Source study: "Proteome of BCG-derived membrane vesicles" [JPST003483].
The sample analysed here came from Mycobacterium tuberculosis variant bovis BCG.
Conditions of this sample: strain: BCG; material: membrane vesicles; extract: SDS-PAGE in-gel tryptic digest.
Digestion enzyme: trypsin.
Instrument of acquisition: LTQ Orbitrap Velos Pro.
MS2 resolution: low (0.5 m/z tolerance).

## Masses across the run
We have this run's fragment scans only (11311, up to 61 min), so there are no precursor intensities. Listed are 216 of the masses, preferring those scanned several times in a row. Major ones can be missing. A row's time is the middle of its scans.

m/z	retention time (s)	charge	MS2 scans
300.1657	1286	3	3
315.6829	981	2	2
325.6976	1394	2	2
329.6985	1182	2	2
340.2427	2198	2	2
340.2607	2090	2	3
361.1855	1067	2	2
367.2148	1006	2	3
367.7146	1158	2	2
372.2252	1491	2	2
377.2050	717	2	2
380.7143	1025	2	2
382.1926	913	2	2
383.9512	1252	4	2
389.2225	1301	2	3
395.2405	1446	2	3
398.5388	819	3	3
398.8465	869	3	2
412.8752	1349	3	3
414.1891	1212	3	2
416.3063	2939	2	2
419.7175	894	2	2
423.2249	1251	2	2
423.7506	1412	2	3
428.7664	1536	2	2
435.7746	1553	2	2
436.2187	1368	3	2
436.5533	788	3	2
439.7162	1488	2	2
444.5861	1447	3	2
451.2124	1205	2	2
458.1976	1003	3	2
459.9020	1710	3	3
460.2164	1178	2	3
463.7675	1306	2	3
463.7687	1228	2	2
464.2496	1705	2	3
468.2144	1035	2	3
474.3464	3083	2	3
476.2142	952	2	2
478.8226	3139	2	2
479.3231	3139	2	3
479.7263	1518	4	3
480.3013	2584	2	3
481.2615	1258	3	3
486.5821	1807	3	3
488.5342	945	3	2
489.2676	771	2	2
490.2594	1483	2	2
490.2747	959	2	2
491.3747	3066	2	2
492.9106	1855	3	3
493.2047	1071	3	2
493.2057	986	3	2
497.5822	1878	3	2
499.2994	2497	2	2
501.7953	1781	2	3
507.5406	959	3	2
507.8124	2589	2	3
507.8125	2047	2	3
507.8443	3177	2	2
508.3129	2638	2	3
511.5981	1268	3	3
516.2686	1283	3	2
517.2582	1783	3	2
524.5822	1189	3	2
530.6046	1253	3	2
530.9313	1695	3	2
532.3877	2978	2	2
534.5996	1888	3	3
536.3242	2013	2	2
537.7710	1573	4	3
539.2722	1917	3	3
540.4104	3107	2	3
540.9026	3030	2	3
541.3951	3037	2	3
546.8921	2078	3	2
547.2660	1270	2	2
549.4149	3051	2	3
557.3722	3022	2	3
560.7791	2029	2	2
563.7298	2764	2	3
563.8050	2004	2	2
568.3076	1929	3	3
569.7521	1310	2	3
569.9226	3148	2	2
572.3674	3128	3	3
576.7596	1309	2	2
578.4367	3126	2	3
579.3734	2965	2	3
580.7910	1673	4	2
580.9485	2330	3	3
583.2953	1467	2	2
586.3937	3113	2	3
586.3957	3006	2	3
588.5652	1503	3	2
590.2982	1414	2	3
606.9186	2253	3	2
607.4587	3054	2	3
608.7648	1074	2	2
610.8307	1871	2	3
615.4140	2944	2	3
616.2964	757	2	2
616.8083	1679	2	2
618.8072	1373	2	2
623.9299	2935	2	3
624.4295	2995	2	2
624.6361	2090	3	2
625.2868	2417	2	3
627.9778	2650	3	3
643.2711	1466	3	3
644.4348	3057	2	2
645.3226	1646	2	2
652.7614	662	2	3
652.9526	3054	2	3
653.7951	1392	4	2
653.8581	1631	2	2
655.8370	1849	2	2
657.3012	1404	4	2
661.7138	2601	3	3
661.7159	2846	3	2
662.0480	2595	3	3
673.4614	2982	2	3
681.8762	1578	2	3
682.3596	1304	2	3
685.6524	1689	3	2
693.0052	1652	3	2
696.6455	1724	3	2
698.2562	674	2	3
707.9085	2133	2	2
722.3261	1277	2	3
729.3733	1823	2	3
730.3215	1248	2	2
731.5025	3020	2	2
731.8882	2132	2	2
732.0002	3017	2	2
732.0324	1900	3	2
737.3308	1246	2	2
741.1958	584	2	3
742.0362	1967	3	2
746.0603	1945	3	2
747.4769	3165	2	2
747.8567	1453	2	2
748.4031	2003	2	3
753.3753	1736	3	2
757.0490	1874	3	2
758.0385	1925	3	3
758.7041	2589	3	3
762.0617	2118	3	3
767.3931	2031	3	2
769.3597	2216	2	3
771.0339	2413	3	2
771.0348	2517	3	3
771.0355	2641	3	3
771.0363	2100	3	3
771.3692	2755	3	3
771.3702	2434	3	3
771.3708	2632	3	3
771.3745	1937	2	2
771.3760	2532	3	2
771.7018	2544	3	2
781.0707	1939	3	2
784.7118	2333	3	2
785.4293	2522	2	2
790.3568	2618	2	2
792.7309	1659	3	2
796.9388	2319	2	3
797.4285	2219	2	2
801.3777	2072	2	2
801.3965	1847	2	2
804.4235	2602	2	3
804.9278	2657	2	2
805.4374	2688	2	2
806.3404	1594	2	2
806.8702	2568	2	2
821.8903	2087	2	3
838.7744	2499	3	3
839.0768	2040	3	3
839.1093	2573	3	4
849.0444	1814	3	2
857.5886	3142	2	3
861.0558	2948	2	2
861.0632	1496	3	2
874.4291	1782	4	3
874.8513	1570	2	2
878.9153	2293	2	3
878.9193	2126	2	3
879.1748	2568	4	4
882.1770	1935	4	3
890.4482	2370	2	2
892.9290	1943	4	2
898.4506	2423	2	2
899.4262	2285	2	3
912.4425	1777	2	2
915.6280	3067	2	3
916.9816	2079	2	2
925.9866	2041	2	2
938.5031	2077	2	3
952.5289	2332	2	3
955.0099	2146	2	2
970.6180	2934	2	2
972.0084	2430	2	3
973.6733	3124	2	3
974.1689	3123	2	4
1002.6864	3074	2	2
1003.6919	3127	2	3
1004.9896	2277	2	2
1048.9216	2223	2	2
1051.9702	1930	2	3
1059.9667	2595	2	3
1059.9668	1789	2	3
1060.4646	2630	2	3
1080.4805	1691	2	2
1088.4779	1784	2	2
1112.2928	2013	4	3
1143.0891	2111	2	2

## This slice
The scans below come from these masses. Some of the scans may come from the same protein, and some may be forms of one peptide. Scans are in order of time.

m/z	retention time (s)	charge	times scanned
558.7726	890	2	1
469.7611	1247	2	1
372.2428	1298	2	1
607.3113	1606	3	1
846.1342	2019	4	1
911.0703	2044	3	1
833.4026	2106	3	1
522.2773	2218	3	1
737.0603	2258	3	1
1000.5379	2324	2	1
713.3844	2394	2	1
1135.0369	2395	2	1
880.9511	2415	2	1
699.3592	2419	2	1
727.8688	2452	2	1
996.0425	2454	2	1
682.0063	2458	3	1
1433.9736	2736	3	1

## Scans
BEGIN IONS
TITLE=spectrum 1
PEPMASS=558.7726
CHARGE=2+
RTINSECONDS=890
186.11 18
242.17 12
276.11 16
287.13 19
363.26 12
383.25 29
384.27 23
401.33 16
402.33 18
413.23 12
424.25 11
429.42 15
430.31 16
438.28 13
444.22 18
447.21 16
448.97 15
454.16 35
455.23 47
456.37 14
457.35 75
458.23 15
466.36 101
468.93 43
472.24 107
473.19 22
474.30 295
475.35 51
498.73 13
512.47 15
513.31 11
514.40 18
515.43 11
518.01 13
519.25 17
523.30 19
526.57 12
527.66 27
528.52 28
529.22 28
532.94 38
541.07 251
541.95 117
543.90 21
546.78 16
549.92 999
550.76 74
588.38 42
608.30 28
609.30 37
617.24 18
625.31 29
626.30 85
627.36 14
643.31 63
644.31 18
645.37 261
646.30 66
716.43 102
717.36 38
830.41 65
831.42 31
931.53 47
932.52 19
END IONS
Best hit: ANTNAGNPTTR (high, 99%)
Peaks accounted for: 549.92 = precursor-H2O^2+; 474.30 = y4; 645.37 = y6; 472.24 = b5; 716.43 = y7; 466.36 = y9^2+; 626.30 = b7-NH3; 646.30 = y6 iso1; 830.41 = y8; 643.31 = b7; 475.35 = y4 iso1; 455.23 = b5-NH3; 931.53 = y9; 588.38 = y5; 717.36 = y7 iso1; 454.16 = b5-H2O; 831.42 = y8 iso1; 383.25 = b4-H2O; 625.31 = b7-H2O; 529.22 = b6; 473.19 = b5 iso1; 932.52 = y9 iso1; 644.31 = b7 iso1

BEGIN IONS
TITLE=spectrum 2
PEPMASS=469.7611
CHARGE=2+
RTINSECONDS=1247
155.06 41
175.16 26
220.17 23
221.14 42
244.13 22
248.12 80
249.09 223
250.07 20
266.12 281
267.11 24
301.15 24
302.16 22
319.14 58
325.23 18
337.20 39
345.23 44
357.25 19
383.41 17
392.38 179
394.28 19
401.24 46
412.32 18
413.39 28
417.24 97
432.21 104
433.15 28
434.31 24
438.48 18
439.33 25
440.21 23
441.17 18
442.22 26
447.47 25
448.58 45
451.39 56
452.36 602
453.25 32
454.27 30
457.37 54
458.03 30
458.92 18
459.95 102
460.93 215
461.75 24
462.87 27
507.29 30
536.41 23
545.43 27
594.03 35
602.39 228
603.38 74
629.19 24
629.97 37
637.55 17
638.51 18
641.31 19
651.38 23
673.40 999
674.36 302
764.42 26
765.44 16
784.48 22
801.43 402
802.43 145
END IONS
Best hit: HQAGLSGLR (high, 99%)
Peaks accounted for: 673.40 = y7; 801.43 = y8; 674.36 = y7 iso1; 266.12 = b2; 602.39 = y6; 249.09 = b2-NH3; 460.93 = precursor-H2O^2+; 392.38 = y8-H2O^2+; 802.43 = y8 iso1; 432.21 = y4; 248.12 = b2-H2O; 603.38 = y6 iso1; 319.14 = b3-H2O; 401.24 = y8^2+; 345.23 = y3; 337.20 = b3; 507.29 = b5; 433.15 = y4 iso1; 545.43 = y5; 764.42 = b8; 175.16 = y1; 651.38 = b7; 784.48 = y8-NH3; 765.44 = b8 iso1

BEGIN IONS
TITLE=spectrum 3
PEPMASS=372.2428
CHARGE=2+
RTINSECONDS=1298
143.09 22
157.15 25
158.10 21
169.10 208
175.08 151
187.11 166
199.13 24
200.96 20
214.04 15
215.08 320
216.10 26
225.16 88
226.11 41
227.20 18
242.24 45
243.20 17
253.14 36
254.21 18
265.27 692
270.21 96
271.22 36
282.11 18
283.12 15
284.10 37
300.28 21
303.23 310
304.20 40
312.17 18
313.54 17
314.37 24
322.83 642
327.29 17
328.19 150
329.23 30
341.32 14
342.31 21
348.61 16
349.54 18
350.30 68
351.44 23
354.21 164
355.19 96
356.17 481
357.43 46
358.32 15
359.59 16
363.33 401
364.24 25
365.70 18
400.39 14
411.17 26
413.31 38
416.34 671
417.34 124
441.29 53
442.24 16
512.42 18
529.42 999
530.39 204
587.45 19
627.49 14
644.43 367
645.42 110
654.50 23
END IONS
Best hit: no peptide assigned

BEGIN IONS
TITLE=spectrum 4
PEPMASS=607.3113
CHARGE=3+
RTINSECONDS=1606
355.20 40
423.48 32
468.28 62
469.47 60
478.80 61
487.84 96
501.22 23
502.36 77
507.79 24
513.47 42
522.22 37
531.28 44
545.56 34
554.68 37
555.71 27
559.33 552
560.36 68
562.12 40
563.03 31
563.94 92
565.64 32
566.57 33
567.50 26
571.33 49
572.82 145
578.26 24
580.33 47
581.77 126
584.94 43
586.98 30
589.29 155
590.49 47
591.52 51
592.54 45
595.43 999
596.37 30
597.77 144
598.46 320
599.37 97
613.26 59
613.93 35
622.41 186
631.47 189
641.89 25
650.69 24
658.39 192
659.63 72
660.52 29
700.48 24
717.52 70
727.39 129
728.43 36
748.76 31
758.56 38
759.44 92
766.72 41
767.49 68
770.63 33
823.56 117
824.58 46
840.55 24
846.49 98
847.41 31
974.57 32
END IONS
Best hit: SRLDGSTEQSTVGDVLR (high, 99%)
Peaks accounted for: 559.33 = y5; 658.39 = y6; 631.47 = b12^2+; 622.41 = b12-H2O^2+; 572.82 = b11-H2O^2+; 581.77 = b11^2+; 823.56 = b16^2+; 846.49 = y8 or b8; 487.84 = y9^2+ or b9^2+; 759.44 = y7; 502.36 = y4; 560.36 = y5 iso1; 531.28 = b10^2+

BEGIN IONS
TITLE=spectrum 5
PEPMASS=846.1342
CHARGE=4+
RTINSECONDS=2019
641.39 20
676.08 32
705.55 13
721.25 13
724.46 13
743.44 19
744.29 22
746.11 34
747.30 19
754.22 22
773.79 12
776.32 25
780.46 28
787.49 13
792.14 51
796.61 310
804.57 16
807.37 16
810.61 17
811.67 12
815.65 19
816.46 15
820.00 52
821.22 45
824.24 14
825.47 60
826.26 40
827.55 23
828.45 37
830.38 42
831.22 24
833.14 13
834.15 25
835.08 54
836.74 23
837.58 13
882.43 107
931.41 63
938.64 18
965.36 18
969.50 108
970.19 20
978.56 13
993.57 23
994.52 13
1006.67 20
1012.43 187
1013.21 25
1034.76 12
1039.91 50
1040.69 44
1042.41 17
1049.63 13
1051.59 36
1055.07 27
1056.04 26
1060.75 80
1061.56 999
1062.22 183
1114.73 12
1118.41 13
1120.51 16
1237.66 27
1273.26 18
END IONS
Best hit: no peptide assigned

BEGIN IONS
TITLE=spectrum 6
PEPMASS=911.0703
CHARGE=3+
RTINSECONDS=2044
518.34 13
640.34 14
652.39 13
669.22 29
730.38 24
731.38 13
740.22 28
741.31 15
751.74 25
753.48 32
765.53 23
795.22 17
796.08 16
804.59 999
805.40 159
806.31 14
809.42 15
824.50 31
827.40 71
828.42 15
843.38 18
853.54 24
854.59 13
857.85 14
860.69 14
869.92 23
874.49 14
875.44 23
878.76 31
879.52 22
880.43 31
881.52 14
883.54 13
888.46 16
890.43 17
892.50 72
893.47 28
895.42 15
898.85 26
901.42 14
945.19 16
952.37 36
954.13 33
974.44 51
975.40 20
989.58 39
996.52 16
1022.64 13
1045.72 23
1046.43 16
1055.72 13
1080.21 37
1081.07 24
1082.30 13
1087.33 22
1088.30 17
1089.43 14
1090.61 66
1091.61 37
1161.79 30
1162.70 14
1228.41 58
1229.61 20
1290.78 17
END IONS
Best hit: no confident match

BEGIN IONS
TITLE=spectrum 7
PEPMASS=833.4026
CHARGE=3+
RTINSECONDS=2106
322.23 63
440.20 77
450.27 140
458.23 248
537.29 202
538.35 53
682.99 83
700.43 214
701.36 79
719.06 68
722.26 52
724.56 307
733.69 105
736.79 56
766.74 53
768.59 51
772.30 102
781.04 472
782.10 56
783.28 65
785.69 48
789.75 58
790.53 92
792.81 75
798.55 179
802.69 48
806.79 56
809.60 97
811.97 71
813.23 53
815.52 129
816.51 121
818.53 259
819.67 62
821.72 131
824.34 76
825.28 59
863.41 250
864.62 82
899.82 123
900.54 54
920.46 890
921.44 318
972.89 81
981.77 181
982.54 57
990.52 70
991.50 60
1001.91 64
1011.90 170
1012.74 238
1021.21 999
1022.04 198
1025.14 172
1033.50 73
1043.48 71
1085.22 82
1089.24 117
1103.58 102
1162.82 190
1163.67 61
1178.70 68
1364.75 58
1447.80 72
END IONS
Best hit: DTLGAPGPGPDESVATLGYYSQFR (high, 99%)
Peaks accounted for: 1021.21 = y19^2+; 920.46 = y7; 781.04 = b17-H2O^2+; 921.44 = y7 iso1; 724.56 = b16-H2O^2+; 818.53 = y14^2+ or b18^2+; 863.41 = y6 or b10; 458.23 = b5; 700.43 = y5; 537.29 = y4; 1162.82 = b23^2+; 981.77 = b20^2+; 1025.14 = b21^2+; 450.27 = y3; 899.82 = b19^2+; 1089.24 = b22^2+; 733.69 = b16^2+; 809.60 = b18-H2O^2+ or y14-H2O^2+; 682.99 = b15^2+; 1085.22 = y21^2+; 701.36 = y5 iso1; 440.20 = b5-H2O; 1033.50 = y8; 322.23 = y2; 1364.75 = b15; 538.35 = y4 iso1

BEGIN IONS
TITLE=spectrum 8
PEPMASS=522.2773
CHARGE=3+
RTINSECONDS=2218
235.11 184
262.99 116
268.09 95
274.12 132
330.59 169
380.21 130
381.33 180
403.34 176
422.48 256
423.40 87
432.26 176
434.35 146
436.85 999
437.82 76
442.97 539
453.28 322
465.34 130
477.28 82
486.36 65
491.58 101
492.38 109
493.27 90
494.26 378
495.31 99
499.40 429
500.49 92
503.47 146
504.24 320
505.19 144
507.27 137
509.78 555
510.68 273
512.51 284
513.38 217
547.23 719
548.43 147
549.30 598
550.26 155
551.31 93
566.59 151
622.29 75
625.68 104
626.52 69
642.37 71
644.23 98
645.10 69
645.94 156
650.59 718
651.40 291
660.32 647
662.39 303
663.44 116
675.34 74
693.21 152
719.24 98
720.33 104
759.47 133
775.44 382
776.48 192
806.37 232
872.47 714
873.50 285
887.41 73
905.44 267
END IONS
Best hit: LDSITYLVLDDAAR (fairly high, 90%)
Peaks accounted for: 436.85 = y8^2+; 547.23 = y5; 872.47 = y8; 660.32 = y6; 509.78 = b9^2+; 453.28 = b8^2+; 873.50 = y8 iso1; 905.44 = b8; 806.37 = b7; 432.26 = y4; 759.47 = y7; 274.12 = y5^2+; 380.21 = y7^2+; 675.34 = b6-H2O; 887.41 = b8-H2O; 642.37 = y6-H2O

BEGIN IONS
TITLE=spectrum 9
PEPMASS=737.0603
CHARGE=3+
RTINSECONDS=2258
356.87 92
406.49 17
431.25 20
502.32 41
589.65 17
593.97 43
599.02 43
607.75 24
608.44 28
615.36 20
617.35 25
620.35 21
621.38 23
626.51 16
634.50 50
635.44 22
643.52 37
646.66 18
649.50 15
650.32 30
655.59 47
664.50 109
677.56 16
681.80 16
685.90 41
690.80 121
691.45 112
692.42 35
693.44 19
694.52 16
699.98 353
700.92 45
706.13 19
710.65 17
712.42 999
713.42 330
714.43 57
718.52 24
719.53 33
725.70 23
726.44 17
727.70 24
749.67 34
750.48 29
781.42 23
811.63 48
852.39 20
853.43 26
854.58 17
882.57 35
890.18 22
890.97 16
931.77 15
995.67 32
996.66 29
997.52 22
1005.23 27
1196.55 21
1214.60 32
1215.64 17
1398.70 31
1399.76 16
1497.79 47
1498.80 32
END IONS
Best hit: SLFDDDLAHTVLAVPIAQQR (high, 99%)
Peaks accounted for: 712.42 = y6; 699.98 = b13^2+; 713.42 = y6 iso1; 690.80 = b13-H2O^2+; 664.50 = b12^2+; 356.87 = y6^2+; 811.63 = y7; 1497.79 = b14; 502.32 = y4; 882.57 = y8; 1214.60 = b11; 995.67 = y9; 1498.80 = b14 iso1; 1398.70 = b13; 1005.23 = y18^2+; 607.75 = b11^2+; 890.18 = b17^2+; 1196.55 = b11-H2O; 431.25 = y3; 615.36 = y5; 1215.64 = b11 iso1; 1399.76 = b13 iso1

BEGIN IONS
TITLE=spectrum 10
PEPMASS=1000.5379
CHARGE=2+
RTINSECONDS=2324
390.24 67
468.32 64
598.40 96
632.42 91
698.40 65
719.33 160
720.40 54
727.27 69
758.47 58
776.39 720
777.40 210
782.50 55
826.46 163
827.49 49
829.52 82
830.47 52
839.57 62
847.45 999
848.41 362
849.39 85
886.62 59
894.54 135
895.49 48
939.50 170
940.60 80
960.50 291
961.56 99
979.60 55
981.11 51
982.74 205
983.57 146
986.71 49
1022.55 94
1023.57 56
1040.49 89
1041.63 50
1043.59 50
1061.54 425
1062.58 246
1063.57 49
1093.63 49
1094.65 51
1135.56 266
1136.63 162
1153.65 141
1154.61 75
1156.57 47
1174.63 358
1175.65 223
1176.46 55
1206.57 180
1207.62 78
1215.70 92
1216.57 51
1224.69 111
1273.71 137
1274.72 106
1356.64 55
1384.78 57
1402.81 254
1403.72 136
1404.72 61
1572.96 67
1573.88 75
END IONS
Best hit: LQDAGIEVLTIAGSELGTGR (high, 99%)
Peaks accounted for: 847.45 = y9; 776.39 = y8; 1061.54 = y11; 848.41 = y9 iso1; 1174.63 = y12; 960.50 = y10; 1135.56 = b11-H2O; 1402.81 = y14; 1062.58 = y11 iso1; 1175.65 = y12 iso1; 777.40 = y8 iso1; 1206.57 = b12-H2O; 939.50 = b9; 826.46 = b8; 719.33 = y7; 1153.65 = b11; 1273.71 = y13; 1403.72 = y14 iso1; 1224.69 = b12; 1274.72 = y13 iso1; 961.56 = y10 iso1; 598.40 = b6; 1022.55 = b10-H2O; 632.42 = y6; 1040.49 = b10; 940.60 = b9 iso1; 1573.88 = y16 iso1; 1154.61 = b11 iso1; 727.27 = b7; 1572.96 = y16; 390.24 = y4; 468.32 = b5-NH3; 1384.78 = y14-H2O; 720.40 = y7 iso1; 1043.59 = y11-H2O; 1041.63 = b10 iso1; 827.49 = b8 iso1; 1156.57 = y12-H2O

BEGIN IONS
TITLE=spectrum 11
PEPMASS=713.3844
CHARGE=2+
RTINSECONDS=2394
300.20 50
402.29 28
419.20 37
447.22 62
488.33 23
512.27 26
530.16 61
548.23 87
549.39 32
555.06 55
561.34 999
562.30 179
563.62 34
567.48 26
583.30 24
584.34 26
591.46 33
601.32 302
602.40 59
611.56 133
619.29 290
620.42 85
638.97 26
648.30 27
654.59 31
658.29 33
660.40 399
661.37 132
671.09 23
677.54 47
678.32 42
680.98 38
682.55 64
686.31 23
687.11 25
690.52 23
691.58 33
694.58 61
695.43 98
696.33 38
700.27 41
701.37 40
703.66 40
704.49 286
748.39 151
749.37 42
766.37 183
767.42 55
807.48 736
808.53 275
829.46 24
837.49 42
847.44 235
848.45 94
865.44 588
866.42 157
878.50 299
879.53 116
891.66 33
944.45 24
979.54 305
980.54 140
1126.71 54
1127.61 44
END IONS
Best hit: GELFTAFVPFAAR (high, 99%)
Peaks accounted for: 561.34 = y5; 807.48 = y7; 865.44 = b8; 660.40 = y6; 979.54 = y9; 601.32 = b6-H2O; 878.50 = y8; 619.29 = b6; 704.49 = precursor-H2O^2+; 808.53 = y7 iso1; 847.44 = b8-H2O; 766.37 = b7; 562.30 = y5 iso1; 866.42 = b8 iso1; 748.39 = b7-H2O; 980.54 = y9 iso1; 611.56 = y11-H2O^2+; 661.37 = y6 iso1; 879.53 = y8 iso1; 848.45 = b8-H2O iso1; 548.23 = b5; 620.42 = b6 iso1; 602.40 = b6-H2O iso1; 767.42 = b7 iso1; 1126.71 = y10; 1127.61 = y10 iso1; 837.49 = a8; 749.37 = b7-H2O iso1; 419.20 = a4; 549.39 = b5 iso1; 944.45 = b9-H2O

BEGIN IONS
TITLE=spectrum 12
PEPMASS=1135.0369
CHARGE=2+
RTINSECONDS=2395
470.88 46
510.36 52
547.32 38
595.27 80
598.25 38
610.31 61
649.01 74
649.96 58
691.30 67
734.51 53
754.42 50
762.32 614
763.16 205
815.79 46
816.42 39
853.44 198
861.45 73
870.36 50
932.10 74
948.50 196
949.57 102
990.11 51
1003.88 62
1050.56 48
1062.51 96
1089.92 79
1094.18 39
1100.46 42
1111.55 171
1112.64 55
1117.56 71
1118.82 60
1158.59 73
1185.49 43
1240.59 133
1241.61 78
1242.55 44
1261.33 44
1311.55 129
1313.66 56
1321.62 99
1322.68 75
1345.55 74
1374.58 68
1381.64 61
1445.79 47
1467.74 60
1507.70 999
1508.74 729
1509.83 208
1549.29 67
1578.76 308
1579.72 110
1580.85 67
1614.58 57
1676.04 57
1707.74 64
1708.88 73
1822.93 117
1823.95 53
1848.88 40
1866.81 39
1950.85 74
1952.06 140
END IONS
Best hit: GLIDYEAPVAEYWPAFGAN[Deamidated]GK (fairly high, 90%)
Peaks accounted for: 1507.70 = y14; 1508.74 = y14 iso1; 762.32 = y8 or b7; 1578.76 = y15; 948.50 = y9; 1111.55 = y10; 1240.59 = y11; 1311.55 = y12; 1822.93 = b16; 1579.72 = y15 iso1; 949.57 = y9 iso1; 1321.62 = b12; 1241.61 = y11 iso1; 1322.68 = b12 iso1; 1950.85 = b18; 1158.59 = b11; 1708.88 = y16 iso1; 691.30 = b6; 1707.74 = y16; 1112.64 = y10 iso1; 734.51 = a7; 1823.95 = b16 iso1; 754.42 = y14^2+

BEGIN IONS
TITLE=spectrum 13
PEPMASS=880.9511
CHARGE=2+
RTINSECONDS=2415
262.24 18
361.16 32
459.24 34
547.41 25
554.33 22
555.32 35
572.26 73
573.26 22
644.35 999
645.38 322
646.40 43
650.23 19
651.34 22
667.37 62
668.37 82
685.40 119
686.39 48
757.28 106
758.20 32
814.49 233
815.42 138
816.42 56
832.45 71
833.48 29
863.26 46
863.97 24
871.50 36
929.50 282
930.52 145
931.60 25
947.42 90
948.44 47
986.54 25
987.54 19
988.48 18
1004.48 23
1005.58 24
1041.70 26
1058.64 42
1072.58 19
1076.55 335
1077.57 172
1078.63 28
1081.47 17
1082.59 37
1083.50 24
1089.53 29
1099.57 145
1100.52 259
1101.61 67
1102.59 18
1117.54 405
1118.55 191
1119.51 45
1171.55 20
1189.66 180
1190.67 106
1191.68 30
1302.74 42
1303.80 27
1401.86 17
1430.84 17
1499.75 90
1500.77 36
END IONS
Best hit: NTDQLLFDGLPWVSR (high, 99%)
Peaks accounted for: 644.35 = y5; 1117.54 = b10; 1076.55 = y9; 645.38 = y5 iso1; 929.50 = y8; 1100.52 = b10-NH3; 814.49 = y7; 1118.55 = b10 iso1; 1189.66 = y10; 1077.57 = y9 iso1; 930.52 = y8 iso1; 1099.57 = b10-H2O; 685.40 = b6; 757.28 = y6; 1190.67 = y10 iso1; 1499.75 = b13; 947.42 = b8; 668.37 = b6-NH3; 572.26 = b5; 832.45 = b7; 1101.61 = b10-NH3 iso1; 667.37 = b6-H2O; 686.39 = b6 iso1; 948.44 = b8 iso1; 1058.64 = y9-H2O; 1302.74 = y11; 1500.77 = b13 iso1; 555.32 = b5-NH3; 459.24 = b4; 758.20 = y6 iso1; 361.16 = y3; 1089.53 = a10; 833.48 = b7 iso1; 1303.80 = y11 iso1; 547.41 = y4; 986.54 = b9-H2O; 1004.48 = b9; 554.33 = b5-H2O; 573.26 = b5 iso1; 262.24 = y2

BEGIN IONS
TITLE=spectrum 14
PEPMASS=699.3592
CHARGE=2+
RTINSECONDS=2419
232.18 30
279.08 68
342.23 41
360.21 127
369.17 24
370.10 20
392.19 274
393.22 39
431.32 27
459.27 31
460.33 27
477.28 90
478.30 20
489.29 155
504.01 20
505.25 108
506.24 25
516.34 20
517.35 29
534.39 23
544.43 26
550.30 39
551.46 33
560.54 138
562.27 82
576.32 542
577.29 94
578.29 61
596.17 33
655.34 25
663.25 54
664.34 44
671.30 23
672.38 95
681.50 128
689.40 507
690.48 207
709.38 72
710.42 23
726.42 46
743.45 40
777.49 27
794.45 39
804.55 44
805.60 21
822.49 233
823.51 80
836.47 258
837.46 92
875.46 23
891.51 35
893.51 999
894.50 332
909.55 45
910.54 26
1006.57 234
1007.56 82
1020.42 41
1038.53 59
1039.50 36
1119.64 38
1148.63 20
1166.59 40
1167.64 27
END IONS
Best hit: YDLLGFLSEGAGR (high, 99%)
Peaks accounted for: 893.51 = y9; 576.32 = y6; 689.40 = y7; 894.50 = y9 iso1; 392.19 = b3; 836.47 = y8; 1006.57 = y10; 822.49 = b7; 489.29 = y5; 560.54 = y11^2+; 360.21 = y4; 505.25 = b4; 672.38 = y7-NH3; 577.29 = y6 iso1; 837.46 = y8 iso1; 477.28 = a4; 562.27 = b5; 1007.56 = y10 iso1; 823.51 = b7 iso1; 709.38 = b6; 279.08 = b2; 1038.53 = b9; 909.55 = b8; 804.55 = b7-H2O; 342.23 = y4-H2O; 1166.59 = b11; 393.22 = b3 iso1; 794.45 = a7; 1119.64 = y11; 1039.50 = b9 iso1; 891.51 = b8-H2O; 232.18 = y2; 1167.64 = b11 iso1; 544.43 = b5-H2O; 910.54 = b8 iso1; 506.24 = b4 iso1; 534.39 = a5; 671.30 = y7-H2O; 875.46 = y9-H2O; 710.42 = b6 iso1; 805.60 = b7-H2O iso1; 1148.63 = b11-H2O

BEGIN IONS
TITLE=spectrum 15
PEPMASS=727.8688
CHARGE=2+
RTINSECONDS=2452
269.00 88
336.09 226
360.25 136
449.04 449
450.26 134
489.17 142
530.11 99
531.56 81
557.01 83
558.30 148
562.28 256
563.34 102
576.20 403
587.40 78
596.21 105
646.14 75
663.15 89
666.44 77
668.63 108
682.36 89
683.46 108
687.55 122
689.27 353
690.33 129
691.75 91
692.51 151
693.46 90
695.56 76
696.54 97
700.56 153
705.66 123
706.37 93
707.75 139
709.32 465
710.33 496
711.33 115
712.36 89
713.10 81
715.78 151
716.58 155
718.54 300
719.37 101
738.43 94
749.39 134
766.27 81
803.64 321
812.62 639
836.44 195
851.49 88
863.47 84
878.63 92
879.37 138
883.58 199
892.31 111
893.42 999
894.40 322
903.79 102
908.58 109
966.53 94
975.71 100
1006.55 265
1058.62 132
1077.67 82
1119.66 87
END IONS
Against scan 14, the neutral mass is about 57.02 Da heavier. Shared peaks include scan 14's y4, y5, y6, y7, y8, y9, y10 and y11. Shifted by that mass: that scan's b2 to 336.09, b3 to 449.04, b4 to 562.28, b6 to 766.27, b7 to 879.37.
Best hit: [Carbamidomethyl]-YDLLGFLSEGAGR (medium, 65%); or YD[Carbamidomethyl]LLGFLSEGAGR (very low, 5%)
Localization is not certain.
Fragments explained for the first candidate: 893.42 = y9; 449.04 = b3; 576.20 = y6; 689.27 = y7; 894.40 = y9 iso1; 718.54 = precursor-H2O^2+; 1006.55 = y10; 562.28 = b4; 336.09 = b2; 836.44 = y8; 489.17 = y5; 879.37 = b7; 360.25 = y4; 690.33 = y7 iso1; 563.34 = b4 iso1; 966.53 = b8; 1119.66 = y11; 766.27 = b6

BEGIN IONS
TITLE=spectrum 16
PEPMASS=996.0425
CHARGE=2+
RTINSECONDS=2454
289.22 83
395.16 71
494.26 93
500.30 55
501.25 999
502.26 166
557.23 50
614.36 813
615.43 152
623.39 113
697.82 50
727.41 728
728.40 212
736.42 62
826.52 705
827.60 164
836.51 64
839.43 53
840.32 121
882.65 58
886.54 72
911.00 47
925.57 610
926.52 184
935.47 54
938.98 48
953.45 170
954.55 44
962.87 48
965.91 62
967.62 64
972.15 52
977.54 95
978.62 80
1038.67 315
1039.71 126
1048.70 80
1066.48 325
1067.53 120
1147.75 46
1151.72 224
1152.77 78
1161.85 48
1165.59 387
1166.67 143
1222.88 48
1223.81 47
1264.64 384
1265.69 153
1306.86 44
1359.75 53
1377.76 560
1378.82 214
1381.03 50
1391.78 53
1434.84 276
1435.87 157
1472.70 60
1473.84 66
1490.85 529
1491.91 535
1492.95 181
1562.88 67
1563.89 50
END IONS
Best hit: VAEEAGPDALIVVLLPDGGR (high, 99%)
Peaks accounted for: 501.25 = y5; 614.36 = y6; 727.41 = y7; 826.52 = y8; 925.57 = y9; 1377.76 = b14; 1491.91 = y15; 1490.85 = b15; 1165.59 = b12; 1264.64 = b13; 1066.48 = b11; 1038.67 = y10; 1434.84 = y14; 1151.72 = y11; 1378.82 = b14 iso1; 728.40 = y7 iso1; 926.52 = y9 iso1; 1492.95 = y15 iso1; 953.45 = b10; 502.26 = y5 iso1; 827.60 = y8 iso1; 1435.87 = y14 iso1; 1265.69 = b13 iso1; 615.43 = y6 iso1; 1166.67 = b12 iso1; 1039.71 = y10 iso1; 840.32 = b9; 1067.53 = b11 iso1; 289.22 = y3; 1152.77 = y11 iso1; 1562.88 = y16; 1472.70 = b15-H2O; 500.30 = b5; 935.47 = b10-H2O; 1359.75 = b14-H2O; 1563.89 = y16 iso1; 557.23 = b6; 1222.88 = y12; 911.00 = y18^2+; 1223.81 = y12 iso1; 1147.75 = b12-H2O; 954.55 = b10 iso1

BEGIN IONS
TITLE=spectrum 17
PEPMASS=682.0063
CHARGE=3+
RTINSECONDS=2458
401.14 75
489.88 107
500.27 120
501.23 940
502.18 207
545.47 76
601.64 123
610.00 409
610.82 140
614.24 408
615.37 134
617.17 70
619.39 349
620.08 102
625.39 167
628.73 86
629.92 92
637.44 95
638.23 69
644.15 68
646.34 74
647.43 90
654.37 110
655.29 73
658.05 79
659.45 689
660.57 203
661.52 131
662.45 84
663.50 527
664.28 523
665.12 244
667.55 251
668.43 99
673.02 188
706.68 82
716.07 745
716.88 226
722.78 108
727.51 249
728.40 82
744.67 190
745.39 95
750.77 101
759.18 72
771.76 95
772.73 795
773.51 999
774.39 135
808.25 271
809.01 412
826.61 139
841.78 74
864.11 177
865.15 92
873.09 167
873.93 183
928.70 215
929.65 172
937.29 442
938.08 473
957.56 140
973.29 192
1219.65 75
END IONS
Best hit: none found

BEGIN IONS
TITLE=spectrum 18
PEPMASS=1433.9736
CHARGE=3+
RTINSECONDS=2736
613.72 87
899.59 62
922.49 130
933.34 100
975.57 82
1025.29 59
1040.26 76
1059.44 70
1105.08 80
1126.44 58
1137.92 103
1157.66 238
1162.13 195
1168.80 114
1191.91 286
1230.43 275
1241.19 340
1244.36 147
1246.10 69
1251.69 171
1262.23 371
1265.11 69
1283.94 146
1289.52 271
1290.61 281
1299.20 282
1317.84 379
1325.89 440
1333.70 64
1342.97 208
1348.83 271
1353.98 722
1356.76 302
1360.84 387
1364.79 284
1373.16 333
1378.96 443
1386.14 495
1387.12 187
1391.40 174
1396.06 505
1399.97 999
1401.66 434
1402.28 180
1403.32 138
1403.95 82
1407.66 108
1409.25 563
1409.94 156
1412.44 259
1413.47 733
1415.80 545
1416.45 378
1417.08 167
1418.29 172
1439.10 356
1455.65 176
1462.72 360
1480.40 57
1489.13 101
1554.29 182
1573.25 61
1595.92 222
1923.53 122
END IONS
Best hit: none found

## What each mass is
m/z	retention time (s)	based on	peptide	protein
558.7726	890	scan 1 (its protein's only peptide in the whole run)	ANTNAGNPTTR	lprE (rests on one peptide)
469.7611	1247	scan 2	HQAGLSGLR	lipL
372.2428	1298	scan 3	unknown	-
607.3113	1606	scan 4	SRLDGSTEQSTVGDVLR	cbs
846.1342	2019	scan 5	unknown	-
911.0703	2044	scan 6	unknown	-
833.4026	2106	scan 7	DTLGAPGPGPDESVATLGYYSQFR	Putative secreted protein (A0A045K965)
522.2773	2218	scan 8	LDSITYLVLDDAAR	oppA
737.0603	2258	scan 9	SLFDDDLAHTVLAVPIAQQR	arcA
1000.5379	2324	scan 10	LQDAGIEVLTIAGSELGTGR	arcA
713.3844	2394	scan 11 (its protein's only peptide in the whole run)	GELFTAFVPFAAR	Galactose-1-phosphate uridylyltransferase (A0ABD4PTY0) (rests on one peptide)
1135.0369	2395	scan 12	GLIDYEAPVAEYWPAFGAN[Deamidated]GK	lipL
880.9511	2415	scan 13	NTDQLLFDGLPWVSR	arcA
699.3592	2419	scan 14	YDLLGFLSEGAGR	cbs
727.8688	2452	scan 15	[Carbamidomethyl]-YDLLGFLSEGAGR (uncertain)	cbs, if the peptide is right
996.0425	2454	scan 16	VAEEAGPDALIVVLLPDGGR	cbs
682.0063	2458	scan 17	unknown	-
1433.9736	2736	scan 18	unknown	-

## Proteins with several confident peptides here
- Scans 2 and 12: 2 peptides of Esterase/beta-lactamase LipL (lipL, P71778). These scans cover residues 105-125 and 136-144 of its 429 residues.
- Scans 4, 14 and 16: 3 peptides of Probable cystathionine beta-synthase Rv1077 (cbs, P9WP51). These scans cover residues 280-299, 319-335 and 451-463 of its 464 residues. Scan 15 may belong here too.
- Scans 9, 10 and 13: 3 peptides of Arginine deiminase (arcA, P9WQ05). These scans cover residues 33-47, 245-264 and 368-387 of its 402 residues.